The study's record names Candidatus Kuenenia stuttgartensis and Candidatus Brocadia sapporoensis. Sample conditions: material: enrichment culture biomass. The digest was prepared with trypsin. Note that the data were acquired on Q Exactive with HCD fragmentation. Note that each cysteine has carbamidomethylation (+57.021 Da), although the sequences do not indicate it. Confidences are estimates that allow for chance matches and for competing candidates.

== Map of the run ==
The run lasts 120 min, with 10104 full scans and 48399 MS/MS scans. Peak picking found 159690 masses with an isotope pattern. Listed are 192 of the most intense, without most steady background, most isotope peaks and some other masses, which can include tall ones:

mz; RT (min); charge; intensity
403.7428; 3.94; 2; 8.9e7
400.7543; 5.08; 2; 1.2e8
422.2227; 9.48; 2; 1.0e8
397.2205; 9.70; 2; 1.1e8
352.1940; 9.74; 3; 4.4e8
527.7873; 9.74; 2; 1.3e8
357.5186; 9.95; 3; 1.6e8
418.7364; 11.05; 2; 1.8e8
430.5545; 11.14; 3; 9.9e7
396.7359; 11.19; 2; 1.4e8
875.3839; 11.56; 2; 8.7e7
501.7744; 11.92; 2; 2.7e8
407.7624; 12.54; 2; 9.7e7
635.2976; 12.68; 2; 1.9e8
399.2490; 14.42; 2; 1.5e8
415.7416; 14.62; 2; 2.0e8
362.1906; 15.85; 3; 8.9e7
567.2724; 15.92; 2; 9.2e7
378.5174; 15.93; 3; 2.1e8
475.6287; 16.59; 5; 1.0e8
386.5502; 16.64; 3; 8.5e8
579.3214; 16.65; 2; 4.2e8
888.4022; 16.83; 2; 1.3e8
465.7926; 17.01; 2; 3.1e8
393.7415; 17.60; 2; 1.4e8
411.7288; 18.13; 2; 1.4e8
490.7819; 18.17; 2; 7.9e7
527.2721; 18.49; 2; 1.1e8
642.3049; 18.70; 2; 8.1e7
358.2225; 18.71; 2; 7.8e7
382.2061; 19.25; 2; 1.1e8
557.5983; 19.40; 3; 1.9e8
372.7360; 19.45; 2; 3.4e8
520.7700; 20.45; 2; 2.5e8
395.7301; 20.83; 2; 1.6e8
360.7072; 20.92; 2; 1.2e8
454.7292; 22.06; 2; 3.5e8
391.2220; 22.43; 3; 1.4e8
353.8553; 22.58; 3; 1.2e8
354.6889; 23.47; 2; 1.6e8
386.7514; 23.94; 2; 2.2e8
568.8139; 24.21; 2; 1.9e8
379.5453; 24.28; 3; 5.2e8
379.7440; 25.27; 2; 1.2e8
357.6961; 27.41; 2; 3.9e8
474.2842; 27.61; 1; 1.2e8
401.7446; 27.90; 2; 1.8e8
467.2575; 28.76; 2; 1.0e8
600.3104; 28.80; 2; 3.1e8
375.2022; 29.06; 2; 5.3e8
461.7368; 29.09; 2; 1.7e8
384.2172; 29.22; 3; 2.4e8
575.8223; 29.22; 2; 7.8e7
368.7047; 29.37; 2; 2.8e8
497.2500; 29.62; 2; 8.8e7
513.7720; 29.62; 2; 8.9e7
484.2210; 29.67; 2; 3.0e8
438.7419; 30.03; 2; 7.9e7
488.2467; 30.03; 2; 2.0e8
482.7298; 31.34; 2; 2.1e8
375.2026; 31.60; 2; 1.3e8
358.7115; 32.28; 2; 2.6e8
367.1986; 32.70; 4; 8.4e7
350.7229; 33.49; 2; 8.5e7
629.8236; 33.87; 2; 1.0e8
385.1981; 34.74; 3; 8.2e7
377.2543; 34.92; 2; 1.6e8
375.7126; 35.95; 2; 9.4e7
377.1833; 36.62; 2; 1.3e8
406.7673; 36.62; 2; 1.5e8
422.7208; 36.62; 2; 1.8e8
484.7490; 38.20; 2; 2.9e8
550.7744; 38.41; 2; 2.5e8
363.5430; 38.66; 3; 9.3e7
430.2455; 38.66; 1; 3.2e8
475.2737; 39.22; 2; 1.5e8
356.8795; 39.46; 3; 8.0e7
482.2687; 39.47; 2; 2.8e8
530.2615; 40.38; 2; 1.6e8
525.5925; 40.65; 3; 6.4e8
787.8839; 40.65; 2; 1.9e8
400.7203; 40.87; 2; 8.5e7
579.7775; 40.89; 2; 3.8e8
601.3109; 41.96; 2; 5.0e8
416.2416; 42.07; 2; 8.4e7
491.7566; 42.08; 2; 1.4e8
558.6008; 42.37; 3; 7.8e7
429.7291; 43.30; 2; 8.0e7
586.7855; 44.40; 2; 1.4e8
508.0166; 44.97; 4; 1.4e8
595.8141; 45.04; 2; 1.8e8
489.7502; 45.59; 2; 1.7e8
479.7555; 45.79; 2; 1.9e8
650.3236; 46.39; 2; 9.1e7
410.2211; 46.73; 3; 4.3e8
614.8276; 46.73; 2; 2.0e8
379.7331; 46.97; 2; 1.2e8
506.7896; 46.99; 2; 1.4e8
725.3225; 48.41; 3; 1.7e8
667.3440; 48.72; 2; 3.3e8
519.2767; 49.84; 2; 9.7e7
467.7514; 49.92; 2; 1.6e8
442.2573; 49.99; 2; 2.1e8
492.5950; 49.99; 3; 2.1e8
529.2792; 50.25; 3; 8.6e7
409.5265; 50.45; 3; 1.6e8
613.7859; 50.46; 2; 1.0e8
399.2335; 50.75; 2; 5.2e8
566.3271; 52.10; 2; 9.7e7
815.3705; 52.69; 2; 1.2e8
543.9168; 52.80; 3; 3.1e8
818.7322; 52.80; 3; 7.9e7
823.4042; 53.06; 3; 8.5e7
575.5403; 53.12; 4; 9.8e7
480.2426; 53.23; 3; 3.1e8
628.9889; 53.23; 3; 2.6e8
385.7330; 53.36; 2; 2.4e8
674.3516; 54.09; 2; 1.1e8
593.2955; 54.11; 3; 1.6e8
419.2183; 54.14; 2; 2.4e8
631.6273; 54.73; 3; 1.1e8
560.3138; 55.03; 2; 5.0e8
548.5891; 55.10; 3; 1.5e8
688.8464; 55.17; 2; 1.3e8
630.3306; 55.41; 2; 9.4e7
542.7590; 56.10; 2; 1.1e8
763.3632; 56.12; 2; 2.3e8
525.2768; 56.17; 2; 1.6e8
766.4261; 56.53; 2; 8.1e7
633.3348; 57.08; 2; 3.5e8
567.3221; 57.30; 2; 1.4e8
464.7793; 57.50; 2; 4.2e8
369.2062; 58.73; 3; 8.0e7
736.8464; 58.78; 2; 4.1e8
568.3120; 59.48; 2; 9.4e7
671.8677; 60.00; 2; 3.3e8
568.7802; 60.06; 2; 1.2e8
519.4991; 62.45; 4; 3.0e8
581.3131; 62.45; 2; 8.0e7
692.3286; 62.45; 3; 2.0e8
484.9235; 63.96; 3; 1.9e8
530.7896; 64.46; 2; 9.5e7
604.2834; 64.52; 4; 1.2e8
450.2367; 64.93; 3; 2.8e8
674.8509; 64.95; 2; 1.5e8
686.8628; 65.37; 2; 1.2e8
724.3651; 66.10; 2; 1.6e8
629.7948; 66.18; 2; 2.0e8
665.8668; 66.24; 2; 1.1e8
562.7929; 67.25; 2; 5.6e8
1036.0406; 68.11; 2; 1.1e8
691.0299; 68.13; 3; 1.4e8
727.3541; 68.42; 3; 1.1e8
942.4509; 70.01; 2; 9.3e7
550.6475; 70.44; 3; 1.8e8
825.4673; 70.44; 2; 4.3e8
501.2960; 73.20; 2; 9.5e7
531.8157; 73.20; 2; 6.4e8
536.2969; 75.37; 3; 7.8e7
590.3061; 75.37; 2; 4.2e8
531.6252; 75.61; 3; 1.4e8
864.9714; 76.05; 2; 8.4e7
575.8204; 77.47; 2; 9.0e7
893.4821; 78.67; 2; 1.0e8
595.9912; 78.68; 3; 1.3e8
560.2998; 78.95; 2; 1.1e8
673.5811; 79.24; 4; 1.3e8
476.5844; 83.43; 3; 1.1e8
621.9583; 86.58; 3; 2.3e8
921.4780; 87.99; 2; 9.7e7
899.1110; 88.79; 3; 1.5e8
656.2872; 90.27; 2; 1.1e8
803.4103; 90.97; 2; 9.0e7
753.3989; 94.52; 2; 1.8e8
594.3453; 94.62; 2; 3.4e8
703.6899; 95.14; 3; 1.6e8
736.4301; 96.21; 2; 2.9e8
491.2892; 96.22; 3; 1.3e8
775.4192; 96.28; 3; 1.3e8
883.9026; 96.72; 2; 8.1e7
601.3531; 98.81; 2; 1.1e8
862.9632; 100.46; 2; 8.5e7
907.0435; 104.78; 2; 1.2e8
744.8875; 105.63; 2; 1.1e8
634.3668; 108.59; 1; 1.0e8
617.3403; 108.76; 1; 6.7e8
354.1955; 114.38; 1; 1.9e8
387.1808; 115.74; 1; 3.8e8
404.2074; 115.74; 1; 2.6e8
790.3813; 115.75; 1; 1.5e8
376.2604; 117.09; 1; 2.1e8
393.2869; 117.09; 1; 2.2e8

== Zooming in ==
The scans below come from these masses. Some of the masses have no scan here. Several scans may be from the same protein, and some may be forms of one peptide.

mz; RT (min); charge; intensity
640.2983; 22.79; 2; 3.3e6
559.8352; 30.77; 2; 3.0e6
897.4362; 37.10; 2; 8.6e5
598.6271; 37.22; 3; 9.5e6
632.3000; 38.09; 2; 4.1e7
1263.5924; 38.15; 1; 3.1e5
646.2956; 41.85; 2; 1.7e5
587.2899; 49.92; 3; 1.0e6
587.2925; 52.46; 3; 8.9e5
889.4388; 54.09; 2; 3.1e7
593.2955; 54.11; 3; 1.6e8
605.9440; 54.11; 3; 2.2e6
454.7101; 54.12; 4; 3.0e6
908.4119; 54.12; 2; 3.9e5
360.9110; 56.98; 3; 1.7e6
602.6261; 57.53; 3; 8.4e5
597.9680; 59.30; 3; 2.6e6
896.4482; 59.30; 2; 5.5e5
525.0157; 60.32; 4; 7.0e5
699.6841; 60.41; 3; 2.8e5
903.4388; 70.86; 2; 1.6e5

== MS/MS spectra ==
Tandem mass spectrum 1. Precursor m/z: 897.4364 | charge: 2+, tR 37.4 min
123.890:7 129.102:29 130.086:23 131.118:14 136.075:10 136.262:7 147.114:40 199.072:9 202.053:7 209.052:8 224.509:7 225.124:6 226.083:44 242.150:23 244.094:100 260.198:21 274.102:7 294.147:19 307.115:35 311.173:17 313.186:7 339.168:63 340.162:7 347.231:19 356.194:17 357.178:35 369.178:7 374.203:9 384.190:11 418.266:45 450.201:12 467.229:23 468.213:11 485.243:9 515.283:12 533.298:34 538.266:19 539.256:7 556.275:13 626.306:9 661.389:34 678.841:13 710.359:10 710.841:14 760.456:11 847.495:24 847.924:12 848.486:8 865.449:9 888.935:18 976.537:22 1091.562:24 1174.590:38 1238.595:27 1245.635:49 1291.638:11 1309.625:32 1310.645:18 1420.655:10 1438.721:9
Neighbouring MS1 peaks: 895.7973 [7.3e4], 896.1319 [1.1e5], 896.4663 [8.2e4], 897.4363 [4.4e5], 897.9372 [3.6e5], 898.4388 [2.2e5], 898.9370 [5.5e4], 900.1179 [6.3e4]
Possible identities:
1. ENLQAM[Oxidation]DESVKDASLK - confident
Assigned peaks:
129.102	y1-18
130.086	y1-17
147.114	y1
226.083	b2-18
242.150	internal-LQ
244.094	b2
260.198	y2
274.102	internal-DAS
313.186	internal-LQA
339.168	b3-18
347.231	y3
356.194	internal-NLQ
357.178	b3
418.266	y4
467.229	b4-18
468.213	b4-17
485.243	b4
515.283	y5-18
533.298	y5
538.266	b5-18
539.256	b5-17
556.275	b5
661.389	y6
710.841	y13-17^2
760.456	y7
847.495	y8
888.935	p-17^2
976.537	y9
1091.562	y10
1238.595	y11
1245.635	y12-64
1291.638	y12-18
1309.625	y12
1420.655	y13-17

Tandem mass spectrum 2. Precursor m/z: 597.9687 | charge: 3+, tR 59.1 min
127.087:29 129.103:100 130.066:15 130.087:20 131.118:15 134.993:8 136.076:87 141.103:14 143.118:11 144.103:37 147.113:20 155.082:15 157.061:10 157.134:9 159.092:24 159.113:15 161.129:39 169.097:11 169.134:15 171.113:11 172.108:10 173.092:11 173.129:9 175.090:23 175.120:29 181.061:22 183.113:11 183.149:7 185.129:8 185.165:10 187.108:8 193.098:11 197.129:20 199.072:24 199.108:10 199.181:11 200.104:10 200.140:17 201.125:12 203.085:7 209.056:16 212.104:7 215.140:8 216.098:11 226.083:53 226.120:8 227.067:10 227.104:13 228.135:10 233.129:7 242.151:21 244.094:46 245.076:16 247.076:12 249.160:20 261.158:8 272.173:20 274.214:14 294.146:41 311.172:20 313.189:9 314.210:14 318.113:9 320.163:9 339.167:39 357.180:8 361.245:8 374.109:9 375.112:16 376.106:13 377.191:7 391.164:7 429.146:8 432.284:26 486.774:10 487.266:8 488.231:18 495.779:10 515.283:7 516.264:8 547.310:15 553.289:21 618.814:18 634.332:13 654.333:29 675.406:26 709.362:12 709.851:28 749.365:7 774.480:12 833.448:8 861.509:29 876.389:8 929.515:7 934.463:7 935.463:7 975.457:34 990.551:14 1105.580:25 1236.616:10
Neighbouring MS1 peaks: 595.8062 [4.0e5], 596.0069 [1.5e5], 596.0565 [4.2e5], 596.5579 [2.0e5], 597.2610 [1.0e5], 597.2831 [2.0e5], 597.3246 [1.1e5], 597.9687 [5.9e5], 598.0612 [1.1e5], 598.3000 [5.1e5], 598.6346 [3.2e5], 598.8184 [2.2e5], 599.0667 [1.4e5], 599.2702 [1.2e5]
Possible identities: no confident match

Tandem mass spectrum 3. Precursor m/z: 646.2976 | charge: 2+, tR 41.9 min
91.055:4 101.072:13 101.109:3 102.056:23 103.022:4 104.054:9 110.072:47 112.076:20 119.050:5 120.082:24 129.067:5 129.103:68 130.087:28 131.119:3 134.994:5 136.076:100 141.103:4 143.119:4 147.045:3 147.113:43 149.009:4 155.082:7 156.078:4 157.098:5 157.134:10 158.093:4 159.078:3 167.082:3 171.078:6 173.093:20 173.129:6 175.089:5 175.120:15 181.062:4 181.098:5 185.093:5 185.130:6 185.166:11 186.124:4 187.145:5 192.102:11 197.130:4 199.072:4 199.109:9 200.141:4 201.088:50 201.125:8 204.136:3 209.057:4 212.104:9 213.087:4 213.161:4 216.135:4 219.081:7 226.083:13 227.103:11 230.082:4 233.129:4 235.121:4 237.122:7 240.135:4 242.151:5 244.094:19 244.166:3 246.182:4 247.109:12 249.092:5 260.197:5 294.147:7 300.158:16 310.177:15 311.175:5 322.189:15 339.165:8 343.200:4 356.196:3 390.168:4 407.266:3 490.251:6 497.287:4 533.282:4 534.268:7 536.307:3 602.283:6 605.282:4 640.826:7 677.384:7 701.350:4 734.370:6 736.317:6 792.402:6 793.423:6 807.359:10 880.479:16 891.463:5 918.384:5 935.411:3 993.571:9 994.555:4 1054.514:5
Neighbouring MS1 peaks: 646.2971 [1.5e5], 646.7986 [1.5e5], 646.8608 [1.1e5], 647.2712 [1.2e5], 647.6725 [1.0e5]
Compared with scan 1, the neutral mass is about 502.28 Da lighter. Shared peaks include scan 1's b2 and y1. Shifted by that mass: that scan's y11 to 736.317 (y6 here), y12 to 807.359 (y7 here).
Possible identities:
1. ENLQAMDES[Formyl]VK - fairly confident
Assigned peaks:
101.072	imm. Q
101.109	imm. K
102.056	a1
104.054	imm. M
129.103	y1-18
130.087	y1-17
147.113	y1
226.083	b2-18
244.094	b2
246.182	y2
339.165	b3-18
343.200	y3-18
490.251	y4
605.282	y5
736.317	y6
807.359	y7
918.384	y8-17
935.411	y8

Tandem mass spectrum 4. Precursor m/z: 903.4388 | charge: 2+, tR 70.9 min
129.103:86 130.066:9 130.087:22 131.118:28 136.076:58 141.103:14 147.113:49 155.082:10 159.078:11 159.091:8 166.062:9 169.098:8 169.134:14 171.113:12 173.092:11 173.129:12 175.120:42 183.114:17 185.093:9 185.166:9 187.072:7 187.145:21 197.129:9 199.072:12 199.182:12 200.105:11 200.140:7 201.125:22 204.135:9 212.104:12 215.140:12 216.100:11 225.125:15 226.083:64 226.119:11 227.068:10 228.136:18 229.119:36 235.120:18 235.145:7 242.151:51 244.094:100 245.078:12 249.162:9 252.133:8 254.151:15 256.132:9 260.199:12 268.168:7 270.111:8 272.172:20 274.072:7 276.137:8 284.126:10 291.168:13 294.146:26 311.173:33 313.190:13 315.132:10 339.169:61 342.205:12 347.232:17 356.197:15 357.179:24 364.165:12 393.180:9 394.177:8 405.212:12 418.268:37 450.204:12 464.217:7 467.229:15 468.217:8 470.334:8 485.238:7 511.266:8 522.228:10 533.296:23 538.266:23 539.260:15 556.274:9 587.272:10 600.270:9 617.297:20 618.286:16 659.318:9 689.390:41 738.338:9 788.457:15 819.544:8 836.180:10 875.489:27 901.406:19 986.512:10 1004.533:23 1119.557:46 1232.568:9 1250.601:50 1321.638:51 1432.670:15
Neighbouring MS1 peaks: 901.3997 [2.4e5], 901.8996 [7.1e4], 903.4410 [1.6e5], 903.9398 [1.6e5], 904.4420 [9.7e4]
Relative to scan 3, the neutral mass is about 514.28 Da heavier. Shared peaks include scan 3's b2 and y1. Moved by the same mass: scan 3's y4 to 1004.533 (y9 here), y5 to 1119.557 (y10 here), y6 to 1250.601 (y11 here), y7 to 1321.638 (y12 here).
Possible identities:
1. ENLQAMDESVK[Formyl]DASLK - fairly confident
Assigned peaks:
129.103	y1-18
130.087	y1-17
147.113	y1
159.078	internal-AS
173.129	internal-SL-28
183.114	internal-SL-18
187.072	internal-DA
200.105	internal-QA
200.140	internal-NL-28
201.125	internal-SL
216.100	a2
226.083	b2-18
227.068	b2-17
228.136	internal-NL
242.151	internal-LQ
244.094	b2
245.078	internal-DE
260.199	y2
313.190	internal-LQA
339.169	b3-18
347.232	y3
356.197	internal-NLQ
357.179	b3
418.268	y4
467.229	b4-18
468.217	b4-17
485.238	b4
533.296	y5
538.266	b5-18
556.274	b5
617.297	y11-17^2
689.390	y6
788.457	y7
875.489	y8
986.512	y9-18
1004.533	y9
1119.557	y10
1250.601	y11
1321.638	y12
1432.670	y13-17

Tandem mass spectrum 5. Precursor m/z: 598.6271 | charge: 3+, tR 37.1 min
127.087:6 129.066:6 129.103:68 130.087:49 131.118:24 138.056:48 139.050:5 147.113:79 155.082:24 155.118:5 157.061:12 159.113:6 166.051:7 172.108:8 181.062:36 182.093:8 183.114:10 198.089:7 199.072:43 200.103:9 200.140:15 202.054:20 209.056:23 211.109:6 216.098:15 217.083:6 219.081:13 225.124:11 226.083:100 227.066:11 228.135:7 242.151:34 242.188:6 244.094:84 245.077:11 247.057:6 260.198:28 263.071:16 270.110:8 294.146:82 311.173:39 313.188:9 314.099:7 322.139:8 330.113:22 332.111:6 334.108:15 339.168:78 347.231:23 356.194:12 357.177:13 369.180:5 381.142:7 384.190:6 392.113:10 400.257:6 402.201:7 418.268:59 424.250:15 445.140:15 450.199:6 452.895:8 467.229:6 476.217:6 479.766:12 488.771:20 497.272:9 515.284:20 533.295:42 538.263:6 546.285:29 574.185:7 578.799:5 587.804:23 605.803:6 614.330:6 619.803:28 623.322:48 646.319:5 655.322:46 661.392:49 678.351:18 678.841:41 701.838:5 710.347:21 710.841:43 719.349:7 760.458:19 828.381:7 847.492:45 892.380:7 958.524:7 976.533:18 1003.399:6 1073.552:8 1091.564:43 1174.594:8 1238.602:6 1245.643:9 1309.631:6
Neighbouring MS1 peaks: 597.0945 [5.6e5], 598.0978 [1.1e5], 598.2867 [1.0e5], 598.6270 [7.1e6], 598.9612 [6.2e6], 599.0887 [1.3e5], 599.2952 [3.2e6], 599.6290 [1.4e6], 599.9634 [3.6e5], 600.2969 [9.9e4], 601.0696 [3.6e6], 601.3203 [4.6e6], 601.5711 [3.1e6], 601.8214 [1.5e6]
The same neutral mass as scan 1, in a different charge state and at about the same time. The peaks in common include that scan's y5, y6, y7, y8, y9, y10, y11 and y12.
Possible identities:
1. ENLQAM[Oxidation]DESVKDASLK - confident
Assigned peaks:
129.103	y1-18
130.087	y1-17
147.113	y1
172.108	internal-QA-28
199.072	internal-ES-18
200.103	internal-QA
200.140	internal-NL-28
216.098	a2
217.083	internal-ES
219.081	internal-AM[Oxidation]
226.083	b2-18
227.066	b2-17
228.135	internal-NL
242.151	internal-LQ
242.188	y2-18
244.094	b2
245.077	internal-DE
260.198	y2
263.071	internal-M[Oxidation]D
313.188	internal-LQA
314.099	internal-DES-18
332.111	internal-DES
334.108	internal-AM[Oxidation]D
339.168	b3-18
347.231	y3
356.194	internal-NLQ
357.177	b3
392.113	internal-M[Oxidation]DE
400.257	y4-18
402.201	internal-KDAS
418.268	y4
424.250	y8^2
467.229	b4-18
479.766	y9-18^2
488.771	y9^2
515.284	y5-18
533.295	y5
538.263	b5-18
546.285	y10^2
587.804	y11-64^2
619.803	y11^2
623.322	y12-64^2
646.319	y12-18^2
655.322	y12^2
661.392	y6
710.347	y13-18^2
710.841	y13-17^2
719.349	y13^2
760.458	y7
847.492	y8
958.524	y9-18
976.533	y9
1073.552	y10-18
1091.564	y10
1174.594	y11-64
1238.602	y11
1245.643	y12-64
1309.631	y12

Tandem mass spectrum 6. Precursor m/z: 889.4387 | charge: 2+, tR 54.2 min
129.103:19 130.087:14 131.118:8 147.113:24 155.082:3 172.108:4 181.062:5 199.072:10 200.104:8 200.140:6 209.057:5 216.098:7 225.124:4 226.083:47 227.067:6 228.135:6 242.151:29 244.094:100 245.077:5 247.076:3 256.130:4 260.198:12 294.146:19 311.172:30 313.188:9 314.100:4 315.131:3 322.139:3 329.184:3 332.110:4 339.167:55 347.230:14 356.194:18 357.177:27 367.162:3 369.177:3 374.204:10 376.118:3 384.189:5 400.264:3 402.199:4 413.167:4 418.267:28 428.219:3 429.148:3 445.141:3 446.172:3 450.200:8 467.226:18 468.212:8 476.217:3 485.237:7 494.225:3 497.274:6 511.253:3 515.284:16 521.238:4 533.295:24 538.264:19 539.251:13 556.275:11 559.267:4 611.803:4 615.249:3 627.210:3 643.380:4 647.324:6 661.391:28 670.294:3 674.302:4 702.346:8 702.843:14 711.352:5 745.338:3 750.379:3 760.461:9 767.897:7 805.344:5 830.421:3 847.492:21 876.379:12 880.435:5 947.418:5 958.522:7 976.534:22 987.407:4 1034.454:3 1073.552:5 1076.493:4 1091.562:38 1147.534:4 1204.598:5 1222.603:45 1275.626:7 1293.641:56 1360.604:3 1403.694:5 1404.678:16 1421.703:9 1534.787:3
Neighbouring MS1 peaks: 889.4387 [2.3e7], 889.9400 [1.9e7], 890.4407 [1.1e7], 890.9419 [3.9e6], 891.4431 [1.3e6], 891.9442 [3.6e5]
Relative to scan 1, the neutral mass is about 16.00 Da lighter. Shared peaks include that scan's y3, y4, y5, y6, y7, y8, y9 and y10. Moved by the same mass: scan 1's y11 to 1222.603, y12 to 1293.641.
Possible identities:
1. ENLQAMDESVKDASLK - confident
Assigned peaks:
129.103	y1-18
130.087	y1-17
147.113	y1
172.108	internal-QA-28
200.104	internal-QA
200.140	internal-NL-28
216.098	a2
226.083	b2-18
227.067	b2-17
228.135	internal-NL
242.151	internal-LQ
244.094	b2
245.077	internal-DE
247.076	internal-MD
260.198	y2
313.188	internal-LQA
314.100	internal-DES-18
329.184	a3
332.110	internal-DES
339.167	b3-18
347.230	y3
356.194	internal-NLQ
357.177	b3
376.118	internal-MDE
402.199	internal-KDAS
418.267	y4
446.172	internal-QAMD
467.226	b4-18
468.212	b4-17
485.237	b4
515.284	y5-18
533.295	y5
538.264	b5-18
539.251	b5-17
556.275	b5
611.803	y11^2
643.380	y6-18
647.324	y12^2
661.391	y6
670.294	b6-17
702.346	y13-18^2
702.843	y13-17^2
711.352	y13^2
760.461	y7
767.897	y14^2
847.492	y8
880.435	p-18^2
958.522	y9-18
976.534	y9
1073.552	y10-18
1091.562	y10
1204.598	y11-18
1222.603	y11
1275.626	y12-18
1293.641	y12
1360.604	b12
1403.694	y13-18
1404.678	y13-17
1421.703	y13
1534.787	y14

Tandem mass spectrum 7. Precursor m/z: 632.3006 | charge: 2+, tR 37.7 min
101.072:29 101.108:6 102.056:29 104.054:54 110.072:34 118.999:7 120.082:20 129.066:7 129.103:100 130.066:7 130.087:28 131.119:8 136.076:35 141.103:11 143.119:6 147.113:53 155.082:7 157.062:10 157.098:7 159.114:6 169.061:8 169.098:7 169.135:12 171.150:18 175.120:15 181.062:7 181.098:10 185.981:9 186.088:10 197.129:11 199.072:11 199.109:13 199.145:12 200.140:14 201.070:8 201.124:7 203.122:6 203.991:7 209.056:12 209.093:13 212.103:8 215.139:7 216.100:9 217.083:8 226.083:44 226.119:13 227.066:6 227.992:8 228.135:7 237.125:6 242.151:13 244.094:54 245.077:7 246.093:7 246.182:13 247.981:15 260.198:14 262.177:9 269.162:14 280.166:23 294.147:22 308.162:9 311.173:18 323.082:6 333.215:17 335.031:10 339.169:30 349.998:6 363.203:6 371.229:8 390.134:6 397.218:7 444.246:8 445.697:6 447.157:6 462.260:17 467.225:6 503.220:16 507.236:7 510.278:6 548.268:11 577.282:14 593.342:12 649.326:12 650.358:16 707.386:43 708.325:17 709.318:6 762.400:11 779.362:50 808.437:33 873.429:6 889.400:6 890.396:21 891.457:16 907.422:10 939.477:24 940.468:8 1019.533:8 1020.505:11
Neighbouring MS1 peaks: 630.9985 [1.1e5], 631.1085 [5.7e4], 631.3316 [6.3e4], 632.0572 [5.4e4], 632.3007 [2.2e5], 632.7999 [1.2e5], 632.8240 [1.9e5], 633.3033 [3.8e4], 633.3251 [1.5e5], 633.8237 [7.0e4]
Compared with scan 3, the neutral mass is about 27.99 Da lighter. The peaks in common include that scan's b2, y1 and y2. Moved by the same mass: scan 3's y4 to 462.260, y5 to 577.282, y6 to 708.325, y7 to 779.362, y8 to 907.422.
Possible identities:
1. ENLQAMDESVK - confident
Assigned peaks:
101.072	imm. Q
101.108	imm. K
102.056	a1
104.054	imm. M
129.103	y1-18
130.087	y1-17
147.113	y1
216.100	a2
226.083	b2-18
227.066	b2-17
244.094	b2
246.182	y2
333.215	y3
339.169	b3-18
444.246	y4-18
445.697	y8-17^2
447.157	internal-AMDE
462.260	y4
467.225	b4-18
577.282	y5
708.325	y6
779.362	y7
890.396	y8-17
907.422	y8
1020.505	y9

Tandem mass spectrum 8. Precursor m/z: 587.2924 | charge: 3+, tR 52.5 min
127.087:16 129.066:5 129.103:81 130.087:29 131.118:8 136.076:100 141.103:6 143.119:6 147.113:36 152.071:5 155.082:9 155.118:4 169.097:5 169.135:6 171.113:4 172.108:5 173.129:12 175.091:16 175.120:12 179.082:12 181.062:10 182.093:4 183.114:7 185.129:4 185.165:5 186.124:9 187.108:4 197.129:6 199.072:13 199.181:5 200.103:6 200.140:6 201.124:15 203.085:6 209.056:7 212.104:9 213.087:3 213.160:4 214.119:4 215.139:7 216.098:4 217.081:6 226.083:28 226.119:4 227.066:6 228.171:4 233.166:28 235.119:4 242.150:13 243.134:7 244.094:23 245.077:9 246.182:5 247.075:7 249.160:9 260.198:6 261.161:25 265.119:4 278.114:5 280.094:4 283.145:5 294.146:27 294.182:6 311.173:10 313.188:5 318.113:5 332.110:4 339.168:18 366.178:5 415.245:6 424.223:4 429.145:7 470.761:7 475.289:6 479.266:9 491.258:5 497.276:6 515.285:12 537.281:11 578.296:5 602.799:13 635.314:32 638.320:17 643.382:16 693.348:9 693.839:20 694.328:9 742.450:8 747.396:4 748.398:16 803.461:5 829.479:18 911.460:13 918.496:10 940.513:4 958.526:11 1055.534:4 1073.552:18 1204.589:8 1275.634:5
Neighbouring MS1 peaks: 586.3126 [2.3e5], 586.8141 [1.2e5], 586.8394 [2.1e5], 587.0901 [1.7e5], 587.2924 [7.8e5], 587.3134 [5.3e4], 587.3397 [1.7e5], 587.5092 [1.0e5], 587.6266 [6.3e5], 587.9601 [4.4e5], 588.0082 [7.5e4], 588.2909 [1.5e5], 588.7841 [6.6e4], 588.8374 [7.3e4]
Compared with scan 6, the neutral mass is about 18.01 Da lighter. Shared peaks include scan 6's b2, y1 and y2. Shifted by that mass: scan 6's y5 to 515.285, y6 to 643.382, y7 to 742.450, y8 to 829.479, y9 to 958.526.
Possible identities:
1. ENLQAMDESVKD[Dehydrated]ASLK - leaning
2. ENLQAMDESVKDAS[Dehydrated]LK - doubtful
The fragments leave the site open.
Assigned peaks, assuming the first:
129.103	y1-18
130.087	y1-17
147.113	y1
201.124	y4-17^2
216.098	a2
226.083	b2-18
227.066	b2-17
244.094	b2
260.198	y2
313.188	y6-18^2
318.113	internal-AMD
332.110	internal-DES
339.168	b3-18
415.245	y8^2
470.761	y9-18^2
497.276	y5-18
515.285	y5
537.281	y10^2
602.799	y11^2
638.320	y12^2
643.382	y6
693.348	y13-18^2
693.839	y13-17^2
742.450	y7
829.479	y8
940.513	y9-18
958.526	y9
1055.534	y10-18
1073.552	y10
1204.589	y11
1275.634	y12

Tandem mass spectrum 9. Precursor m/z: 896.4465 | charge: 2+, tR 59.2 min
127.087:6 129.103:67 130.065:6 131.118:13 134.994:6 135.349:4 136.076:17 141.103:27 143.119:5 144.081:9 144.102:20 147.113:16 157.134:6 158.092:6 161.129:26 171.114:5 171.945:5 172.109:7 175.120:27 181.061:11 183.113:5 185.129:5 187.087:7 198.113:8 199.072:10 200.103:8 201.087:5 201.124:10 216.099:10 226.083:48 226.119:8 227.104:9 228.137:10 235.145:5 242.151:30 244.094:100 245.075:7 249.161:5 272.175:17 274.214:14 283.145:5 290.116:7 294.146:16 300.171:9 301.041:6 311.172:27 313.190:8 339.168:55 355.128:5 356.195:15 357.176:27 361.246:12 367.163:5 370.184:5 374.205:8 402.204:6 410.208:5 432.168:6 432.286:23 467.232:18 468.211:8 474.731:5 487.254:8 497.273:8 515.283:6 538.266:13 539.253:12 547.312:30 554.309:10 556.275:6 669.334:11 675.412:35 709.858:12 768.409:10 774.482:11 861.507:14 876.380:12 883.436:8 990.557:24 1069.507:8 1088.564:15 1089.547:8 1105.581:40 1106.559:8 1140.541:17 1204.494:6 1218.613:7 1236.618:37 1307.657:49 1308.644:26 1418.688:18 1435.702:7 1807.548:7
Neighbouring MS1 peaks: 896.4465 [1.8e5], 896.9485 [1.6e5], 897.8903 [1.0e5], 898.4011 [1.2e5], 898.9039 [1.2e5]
Possible identities: no reliable match

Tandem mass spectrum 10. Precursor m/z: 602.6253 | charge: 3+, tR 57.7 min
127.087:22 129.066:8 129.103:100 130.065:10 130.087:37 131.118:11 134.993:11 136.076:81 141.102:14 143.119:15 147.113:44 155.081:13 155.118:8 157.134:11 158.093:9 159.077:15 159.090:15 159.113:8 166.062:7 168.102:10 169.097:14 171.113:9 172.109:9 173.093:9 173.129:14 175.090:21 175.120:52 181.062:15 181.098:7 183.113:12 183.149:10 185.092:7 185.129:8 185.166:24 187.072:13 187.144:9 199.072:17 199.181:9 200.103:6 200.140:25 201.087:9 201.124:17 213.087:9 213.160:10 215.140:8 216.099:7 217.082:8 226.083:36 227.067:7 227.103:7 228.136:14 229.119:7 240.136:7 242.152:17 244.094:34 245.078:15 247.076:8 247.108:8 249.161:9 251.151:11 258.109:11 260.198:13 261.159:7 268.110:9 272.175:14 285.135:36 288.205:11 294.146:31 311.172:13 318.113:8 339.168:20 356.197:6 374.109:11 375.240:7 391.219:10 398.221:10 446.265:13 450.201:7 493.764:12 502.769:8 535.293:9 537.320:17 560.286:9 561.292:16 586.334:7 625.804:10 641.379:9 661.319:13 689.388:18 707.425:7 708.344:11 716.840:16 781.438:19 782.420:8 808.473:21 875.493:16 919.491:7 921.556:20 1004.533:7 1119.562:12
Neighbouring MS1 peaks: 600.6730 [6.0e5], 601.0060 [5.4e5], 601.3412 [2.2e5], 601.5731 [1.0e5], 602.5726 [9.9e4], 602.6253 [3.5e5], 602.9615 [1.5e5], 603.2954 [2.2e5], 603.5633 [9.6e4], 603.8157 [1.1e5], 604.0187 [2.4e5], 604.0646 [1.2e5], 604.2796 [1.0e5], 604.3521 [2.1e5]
The same neutral mass as scan 4, in a different charge state, but 13 min earlier. A modification may sit on another residue here, which would move the fragments between the two sites. Recurring here: that scan's b2, y1, y2, y6, y8, y9 and y10.
Possible identities:
1. ENLQAMDESVKDAS[Formyl]LK - fairly confident
Assigned peaks:
129.103	y1-18
130.087	y1-17
147.113	y1
216.099	a2
226.083	b2-18
227.067	b2-17
244.094	b2
260.198	y2
318.113	internal-AMD
339.168	b3-18
356.197	internal-NLQ
446.265	y4
493.764	y9-18^2
502.769	y9^2
560.286	y10^2
561.292	y5
625.804	y11^2
661.319	y12^2
689.388	y6
716.840	y13-17^2
875.493	y8
1004.533	y9
1119.562	y10

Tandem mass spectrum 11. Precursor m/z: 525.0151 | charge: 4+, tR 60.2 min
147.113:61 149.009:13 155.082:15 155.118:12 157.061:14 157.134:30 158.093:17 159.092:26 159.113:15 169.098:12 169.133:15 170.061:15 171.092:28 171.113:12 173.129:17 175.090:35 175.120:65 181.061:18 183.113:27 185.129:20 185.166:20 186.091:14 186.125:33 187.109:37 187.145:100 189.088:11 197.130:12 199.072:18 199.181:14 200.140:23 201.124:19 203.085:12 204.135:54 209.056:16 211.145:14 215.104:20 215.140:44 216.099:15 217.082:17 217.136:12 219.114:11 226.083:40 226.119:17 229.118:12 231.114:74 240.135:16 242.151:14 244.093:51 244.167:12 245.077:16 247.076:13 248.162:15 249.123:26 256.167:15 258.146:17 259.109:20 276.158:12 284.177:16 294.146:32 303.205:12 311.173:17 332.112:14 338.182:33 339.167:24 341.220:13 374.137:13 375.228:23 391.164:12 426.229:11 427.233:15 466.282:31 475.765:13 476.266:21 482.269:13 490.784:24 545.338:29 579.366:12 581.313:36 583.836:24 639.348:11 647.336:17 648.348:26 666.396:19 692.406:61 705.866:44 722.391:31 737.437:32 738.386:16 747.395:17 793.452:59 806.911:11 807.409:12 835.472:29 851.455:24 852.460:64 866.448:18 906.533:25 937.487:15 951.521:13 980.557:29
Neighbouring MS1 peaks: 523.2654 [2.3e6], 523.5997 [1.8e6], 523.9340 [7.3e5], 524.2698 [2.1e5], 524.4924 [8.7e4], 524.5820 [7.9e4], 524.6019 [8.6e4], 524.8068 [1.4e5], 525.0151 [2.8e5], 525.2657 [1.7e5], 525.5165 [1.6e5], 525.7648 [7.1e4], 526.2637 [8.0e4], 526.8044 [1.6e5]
Compared with scan 6, the neutral mass is about 319.17 Da heavier. Recurring here: scan 6's b2. Moved by the same mass: that scan's y1 to 466.282 (y3 here), y2 to 579.366 (y4 here), y3 to 666.396 (y5 here), y4 to 737.437 (y6 here), y5 to 852.460 (y7 here).
Possible identities:
1. ENLQAMDESVKDASLKYR - confident
Assigned peaks:
158.093	y1-17
175.120	y1
216.099	a2
226.083	b2-18
244.093	b2
332.112	internal-DES
338.182	y2
339.167	b3-18
427.233	internal-NLQA
466.282	y3
482.269	y8-17^2
490.784	y8^2
579.366	y4
583.836	y10^2
639.348	y11-18^2
648.348	y11^2
666.396	y5
705.866	y12^2
737.437	y6
806.911	y14^2
807.409	y14^2+i
852.460	y7
980.557	y8
Probably co-isolated: AALTFGIVEK, charge 2, m/z 524.81; its peaks: y1 147.113, b3 256.167, y2 276.158, y3 375.228, y6 692.406, y7 793.452, y8 906.533

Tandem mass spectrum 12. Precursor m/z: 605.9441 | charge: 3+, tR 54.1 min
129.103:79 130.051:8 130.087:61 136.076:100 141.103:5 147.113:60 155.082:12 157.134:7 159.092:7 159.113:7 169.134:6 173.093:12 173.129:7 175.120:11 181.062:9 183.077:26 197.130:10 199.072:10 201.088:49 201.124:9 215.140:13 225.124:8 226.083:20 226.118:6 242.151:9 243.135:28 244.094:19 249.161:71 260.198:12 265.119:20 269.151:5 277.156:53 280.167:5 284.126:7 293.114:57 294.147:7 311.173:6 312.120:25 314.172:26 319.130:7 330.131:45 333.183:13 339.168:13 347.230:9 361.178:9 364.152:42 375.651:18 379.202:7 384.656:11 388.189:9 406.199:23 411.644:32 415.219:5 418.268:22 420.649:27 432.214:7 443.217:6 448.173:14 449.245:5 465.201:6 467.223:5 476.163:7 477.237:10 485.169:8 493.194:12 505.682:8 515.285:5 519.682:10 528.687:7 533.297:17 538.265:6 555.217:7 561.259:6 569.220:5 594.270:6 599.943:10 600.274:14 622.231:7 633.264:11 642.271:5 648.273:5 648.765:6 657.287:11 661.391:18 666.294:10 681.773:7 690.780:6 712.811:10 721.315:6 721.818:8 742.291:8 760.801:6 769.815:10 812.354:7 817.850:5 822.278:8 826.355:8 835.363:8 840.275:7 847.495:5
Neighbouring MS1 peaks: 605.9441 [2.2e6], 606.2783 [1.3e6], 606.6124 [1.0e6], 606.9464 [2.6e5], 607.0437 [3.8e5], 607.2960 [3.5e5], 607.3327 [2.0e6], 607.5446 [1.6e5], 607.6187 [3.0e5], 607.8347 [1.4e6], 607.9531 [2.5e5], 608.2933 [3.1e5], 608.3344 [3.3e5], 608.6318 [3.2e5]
Compared with scan 6, this peptide measures about 37.95 Da heavier. The peaks in common include scan 6's b2, y1, y2, y3, y4, y5, y6 and y8. Shifted by that mass, divided by the ion's charge: that scan's y12^2 to 666.294.
Possible identities:
1. ENLQAMDESVKDASLK, carrying a calcium ion in place of two protons (+37.947 Da) at an undetermined site - fairly confident
Assigned peaks:
129.103	y1-18
130.087	y1-17
147.113	y1
201.124	y4-17^2
226.083	b2-18
244.094	b2
260.198	y2
339.168	b3-18
347.230	y3
418.268	y4
467.223	b4-18
515.285	y5-18
533.297	y5
538.265	b5-18
599.943	p-18^3
600.274	p-17^3
633.264	b11-18^2
642.271	b11^2
657.287	y12-18^2
661.391	y6
666.294	y12^2
690.780	b12-18^2
721.315	y13-18^2
721.818	y13-17^2
769.815	b14-18^2
822.278	b7-18
826.355	b15-18^2
835.363	b15^2
847.495	y8

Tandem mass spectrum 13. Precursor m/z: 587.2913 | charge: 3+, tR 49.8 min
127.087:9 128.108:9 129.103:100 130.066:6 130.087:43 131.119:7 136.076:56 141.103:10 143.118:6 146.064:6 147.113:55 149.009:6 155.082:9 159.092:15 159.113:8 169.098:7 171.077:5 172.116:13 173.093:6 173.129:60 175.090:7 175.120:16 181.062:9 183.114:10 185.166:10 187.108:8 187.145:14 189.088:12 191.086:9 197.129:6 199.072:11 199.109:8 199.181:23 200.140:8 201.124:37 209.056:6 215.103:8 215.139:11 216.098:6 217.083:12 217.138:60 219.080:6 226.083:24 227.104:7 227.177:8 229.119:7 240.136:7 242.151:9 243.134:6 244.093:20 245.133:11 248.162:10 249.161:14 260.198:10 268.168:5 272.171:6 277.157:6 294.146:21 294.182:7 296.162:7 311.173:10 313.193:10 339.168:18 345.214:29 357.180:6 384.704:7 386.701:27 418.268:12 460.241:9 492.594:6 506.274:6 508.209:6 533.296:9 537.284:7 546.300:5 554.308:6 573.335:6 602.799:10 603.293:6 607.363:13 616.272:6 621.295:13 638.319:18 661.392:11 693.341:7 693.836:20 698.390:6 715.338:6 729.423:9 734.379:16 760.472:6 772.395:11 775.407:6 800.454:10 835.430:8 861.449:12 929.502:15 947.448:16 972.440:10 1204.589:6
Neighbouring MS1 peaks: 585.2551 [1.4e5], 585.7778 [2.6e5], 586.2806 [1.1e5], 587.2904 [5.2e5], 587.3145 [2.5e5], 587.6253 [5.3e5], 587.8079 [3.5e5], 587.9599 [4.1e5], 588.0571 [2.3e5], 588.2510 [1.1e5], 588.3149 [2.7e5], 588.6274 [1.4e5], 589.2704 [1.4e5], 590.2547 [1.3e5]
Compared with scan 6, the neutral mass is about 18.01 Da lighter. The peaks in common include that scan's b2, b3, y1, y2, y4, y5 and y6. Shifted by that mass, divided by the ion's charge: scan 6's y11 to 1204.589, y11^2 to 602.799, y12^2 to 638.319.
Possible identities:
1. ENLQAMD[Dehydrated]ESVKDASLK - leaning
2. ENLQAMDE[Dehydrated]SVKDASLK - doubtful
3. ENLQAMDES[Dehydrated]VKDASLK - doubtful
The fragments leave the site open.
Assigned peaks, assuming the first:
129.103	y1-18
130.087	y1-17
147.113	y1
201.124	y4-17^2
216.098	a2
226.083	b2-18
244.093	b2
260.198	y2
339.168	b3-18
357.180	b3
418.268	y4
533.296	y5
537.284	y10^2
602.799	y11^2
638.319	y12^2
661.392	y6
693.341	y13-18^2
693.836	y13-17^2
1204.589	y11

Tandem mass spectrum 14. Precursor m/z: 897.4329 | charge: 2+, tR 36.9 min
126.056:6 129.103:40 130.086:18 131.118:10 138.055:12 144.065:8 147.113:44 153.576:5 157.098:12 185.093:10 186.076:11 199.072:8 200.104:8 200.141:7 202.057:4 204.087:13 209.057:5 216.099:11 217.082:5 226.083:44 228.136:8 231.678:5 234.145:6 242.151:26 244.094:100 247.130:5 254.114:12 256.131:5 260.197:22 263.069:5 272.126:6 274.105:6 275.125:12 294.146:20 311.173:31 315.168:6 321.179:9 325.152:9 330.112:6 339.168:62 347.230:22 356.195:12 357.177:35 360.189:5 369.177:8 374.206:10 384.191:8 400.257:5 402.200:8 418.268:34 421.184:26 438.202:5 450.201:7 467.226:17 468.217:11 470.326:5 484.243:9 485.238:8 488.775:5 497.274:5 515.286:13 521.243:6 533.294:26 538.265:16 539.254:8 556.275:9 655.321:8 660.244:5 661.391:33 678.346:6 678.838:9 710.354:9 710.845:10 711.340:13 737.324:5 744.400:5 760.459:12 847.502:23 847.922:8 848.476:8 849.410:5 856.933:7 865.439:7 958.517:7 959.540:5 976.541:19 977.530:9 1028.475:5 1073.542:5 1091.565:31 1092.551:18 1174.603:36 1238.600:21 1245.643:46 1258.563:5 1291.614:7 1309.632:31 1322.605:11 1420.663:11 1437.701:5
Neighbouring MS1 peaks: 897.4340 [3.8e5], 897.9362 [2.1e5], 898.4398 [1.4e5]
The same precursor as scan 1. Recurring here: that scan's y4, y5, y6, y7, y9, y10, y11 and y12.
Possible identities:
1. ENLQAM[Oxidation]DESVKDASLK - fairly confident
Assigned peaks:
129.103	y1-18
130.086	y1-17
147.113	y1
199.072	internal-ES-18
200.104	internal-QA
200.141	internal-NL-28
216.099	a2
217.082	internal-ES
226.083	b2-18
228.136	internal-NL
242.151	internal-LQ
244.094	b2
260.197	y2
263.069	internal-M[Oxidation]D
274.105	internal-DAS
315.168	internal-KDA
339.168	b3-18
347.230	y3
356.195	internal-NLQ
357.177	b3
400.257	y4-18
402.200	internal-KDAS
418.268	y4
467.226	b4-18
485.238	b4
488.775	y9^2
515.286	y5-18
533.294	y5
538.265	b5-18
539.254	b5-17
556.275	b5
655.321	y12^2
661.391	y6
710.354	y13-18^2
710.845	y13-17^2
711.340	y13-17^2+i
760.459	y7
865.439	p-64^2
958.517	y9-18
976.541	y9
1073.542	y10-18
1091.565	y10
1174.603	y11-64
1238.600	y11
1245.643	y12-64
1291.614	y12-18
1309.632	y12
1420.663	y13-17
1437.701	y13

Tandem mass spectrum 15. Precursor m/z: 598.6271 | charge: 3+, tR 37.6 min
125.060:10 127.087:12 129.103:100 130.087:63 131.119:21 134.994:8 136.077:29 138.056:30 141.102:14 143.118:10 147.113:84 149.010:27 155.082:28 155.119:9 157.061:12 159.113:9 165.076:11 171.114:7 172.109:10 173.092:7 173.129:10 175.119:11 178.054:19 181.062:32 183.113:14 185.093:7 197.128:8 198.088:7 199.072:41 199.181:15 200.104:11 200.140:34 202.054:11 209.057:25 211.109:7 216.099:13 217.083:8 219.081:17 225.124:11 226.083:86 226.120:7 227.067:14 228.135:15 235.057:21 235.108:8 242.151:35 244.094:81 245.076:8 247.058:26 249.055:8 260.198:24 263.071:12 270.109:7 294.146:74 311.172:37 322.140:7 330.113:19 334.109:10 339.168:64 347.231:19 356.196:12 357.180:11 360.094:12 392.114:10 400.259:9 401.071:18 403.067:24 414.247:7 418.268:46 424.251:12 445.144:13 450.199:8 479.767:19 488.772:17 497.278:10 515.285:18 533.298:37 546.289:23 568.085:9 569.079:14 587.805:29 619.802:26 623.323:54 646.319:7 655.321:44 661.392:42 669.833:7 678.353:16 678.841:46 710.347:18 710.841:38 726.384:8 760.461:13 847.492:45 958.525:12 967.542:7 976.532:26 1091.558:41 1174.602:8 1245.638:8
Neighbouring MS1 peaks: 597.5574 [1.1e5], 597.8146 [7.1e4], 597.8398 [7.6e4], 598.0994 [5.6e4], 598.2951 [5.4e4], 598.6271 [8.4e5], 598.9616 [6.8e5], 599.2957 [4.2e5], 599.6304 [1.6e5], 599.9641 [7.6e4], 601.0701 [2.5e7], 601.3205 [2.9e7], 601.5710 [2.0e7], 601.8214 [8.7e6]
Same precursor as scan 5 and at about the same time. Recurring here: that scan's y8, y8^2, y9, y9^2, y10, y10^2, y11^2 and y12^2.
Possible identities:
1. ENLQAM[Oxidation]DESVKDASLK - confident
Assigned peaks:
129.103	y1-18
130.087	y1-17
147.113	y1
172.109	internal-QA-28
199.072	internal-ES-18
200.104	internal-QA
200.140	internal-NL-28
216.099	a2
217.083	internal-ES
219.081	internal-AM[Oxidation]
226.083	b2-18
227.067	b2-17
228.135	internal-NL
242.151	internal-LQ
244.094	b2
245.076	internal-DE
260.198	y2
263.071	internal-M[Oxidation]D
334.109	internal-AM[Oxidation]D
339.168	b3-18
347.231	y3
356.196	internal-NLQ
357.180	b3
392.114	internal-M[Oxidation]DE
400.259	y4-18
418.268	y4
424.251	y8^2
479.767	y9-18^2
488.772	y9^2
515.285	y5-18
533.298	y5
546.289	y10^2
587.805	y11-64^2
619.802	y11^2
623.323	y12-64^2
646.319	y12-18^2
655.321	y12^2
661.392	y6
710.347	y13-18^2
710.841	y13-17^2
760.461	y7
847.492	y8
958.525	y9-18
976.532	y9
1091.558	y10
1174.602	y11-64
1245.638	y12-64

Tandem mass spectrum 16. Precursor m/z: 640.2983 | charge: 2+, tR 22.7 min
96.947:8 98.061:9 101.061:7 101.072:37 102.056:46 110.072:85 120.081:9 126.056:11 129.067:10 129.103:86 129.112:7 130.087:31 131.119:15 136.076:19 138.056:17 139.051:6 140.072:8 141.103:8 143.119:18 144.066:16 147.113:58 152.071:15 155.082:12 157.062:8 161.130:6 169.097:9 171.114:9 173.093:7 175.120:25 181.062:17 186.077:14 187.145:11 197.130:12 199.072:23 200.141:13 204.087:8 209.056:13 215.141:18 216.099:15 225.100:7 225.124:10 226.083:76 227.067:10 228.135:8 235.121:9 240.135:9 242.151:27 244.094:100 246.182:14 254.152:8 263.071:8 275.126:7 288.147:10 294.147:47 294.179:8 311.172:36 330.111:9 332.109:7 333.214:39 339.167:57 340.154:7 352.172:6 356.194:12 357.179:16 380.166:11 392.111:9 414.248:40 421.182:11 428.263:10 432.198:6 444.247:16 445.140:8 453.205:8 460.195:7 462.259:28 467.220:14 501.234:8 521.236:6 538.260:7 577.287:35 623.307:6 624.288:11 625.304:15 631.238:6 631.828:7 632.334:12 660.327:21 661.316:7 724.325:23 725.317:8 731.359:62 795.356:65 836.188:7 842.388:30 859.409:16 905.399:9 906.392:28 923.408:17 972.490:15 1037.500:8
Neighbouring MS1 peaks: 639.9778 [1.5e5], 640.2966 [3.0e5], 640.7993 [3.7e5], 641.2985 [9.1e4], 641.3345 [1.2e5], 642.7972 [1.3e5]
Against scan 7, this peptide measures about 16.00 Da heavier. Shared peaks include that scan's b2, y1, y2, y3, y4 and y5. Moved by the same mass: that scan's y6 to 724.325, y7 to 795.356, y8 to 923.408.
Possible identities:
1. ENLQAM[Oxidation]DESVK - confident
Assigned peaks:
101.072	imm. Q
102.056	a1
129.103	y1-18
130.087	y1-17
147.113	y1
216.099	a2
226.083	b2-18
227.067	b2-17
244.094	b2
246.182	y2
332.109	internal-DES
333.214	y3
339.167	b3-18
340.154	b3-17
356.194	internal-NLQ
357.179	b3
392.111	internal-M[Oxidation]DE
444.247	y4-18
453.205	y8-18^2
462.259	y4
467.220	b4-18
538.260	b5-18
577.287	y5
724.325	y6
731.359	y7-64
795.356	y7
905.399	y8-18
906.392	y8-17
923.408	y8

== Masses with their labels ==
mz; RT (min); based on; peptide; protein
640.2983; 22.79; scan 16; ENLQAM[Oxidation]DESVK; kustc0694
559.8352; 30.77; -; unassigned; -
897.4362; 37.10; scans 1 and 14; ENLQAM[Oxidation]DESVKDASLK; kustc0694
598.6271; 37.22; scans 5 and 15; ENLQAM[Oxidation]DESVKDASLK; kustc0694
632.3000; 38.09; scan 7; ENLQAMDESVK; kustc0694
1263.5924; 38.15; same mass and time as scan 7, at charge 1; ENLQAMDESVK; kustc0694
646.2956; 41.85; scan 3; ENLQAMDES[Formyl]VK; kustc0694
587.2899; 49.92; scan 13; ENLQAMD[Dehydrated]ESVKDASLK (site uncertain); kustc0694
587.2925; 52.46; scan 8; ENLQAMDESVKD[Dehydrated]ASLK (site uncertain); kustc0694
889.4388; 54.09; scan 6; ENLQAMDESVKDASLK; kustc0694
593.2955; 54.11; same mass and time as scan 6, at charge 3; ENLQAMDESVKDASLK; kustc0694
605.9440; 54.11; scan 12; ENLQAMDESVKDASLK with a calcium ion in place of two protons (+37.947 Da); the site is not settled; kustc0694
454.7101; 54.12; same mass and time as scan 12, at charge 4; ENLQAMDESVKDASLK plus a calcium ion in place of two protons (+37.947 Da), site not determined; kustc0694
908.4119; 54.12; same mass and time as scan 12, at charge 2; ENLQAMDESVKDASLK with a calcium ion in place of two protons (+37.947 Da); the site is not settled; kustc0694
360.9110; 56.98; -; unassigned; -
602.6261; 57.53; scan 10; ENLQAMDESVKDAS[Formyl]LK; kustc0694
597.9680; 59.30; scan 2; unassigned; -
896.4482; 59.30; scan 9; unassigned; -
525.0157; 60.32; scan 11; ENLQAMDESVKDASLKYR; kustc0694
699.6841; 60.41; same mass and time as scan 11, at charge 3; ENLQAMDESVKDASLKYR; kustc0694
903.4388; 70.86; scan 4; ENLQAMDESVK[Formyl]DASLK; kustc0694

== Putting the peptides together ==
- Scans 1, 3, 4, 5, 6, 7, 8, 10, 11, 12, 13, 14, 15 and 16: 3 peptides of Hydrazine dehydrogenase (kustc0694, Q1PW30, Kuenenia stuttgartiensis). These scans cover residues 353-370 of its 582 residues.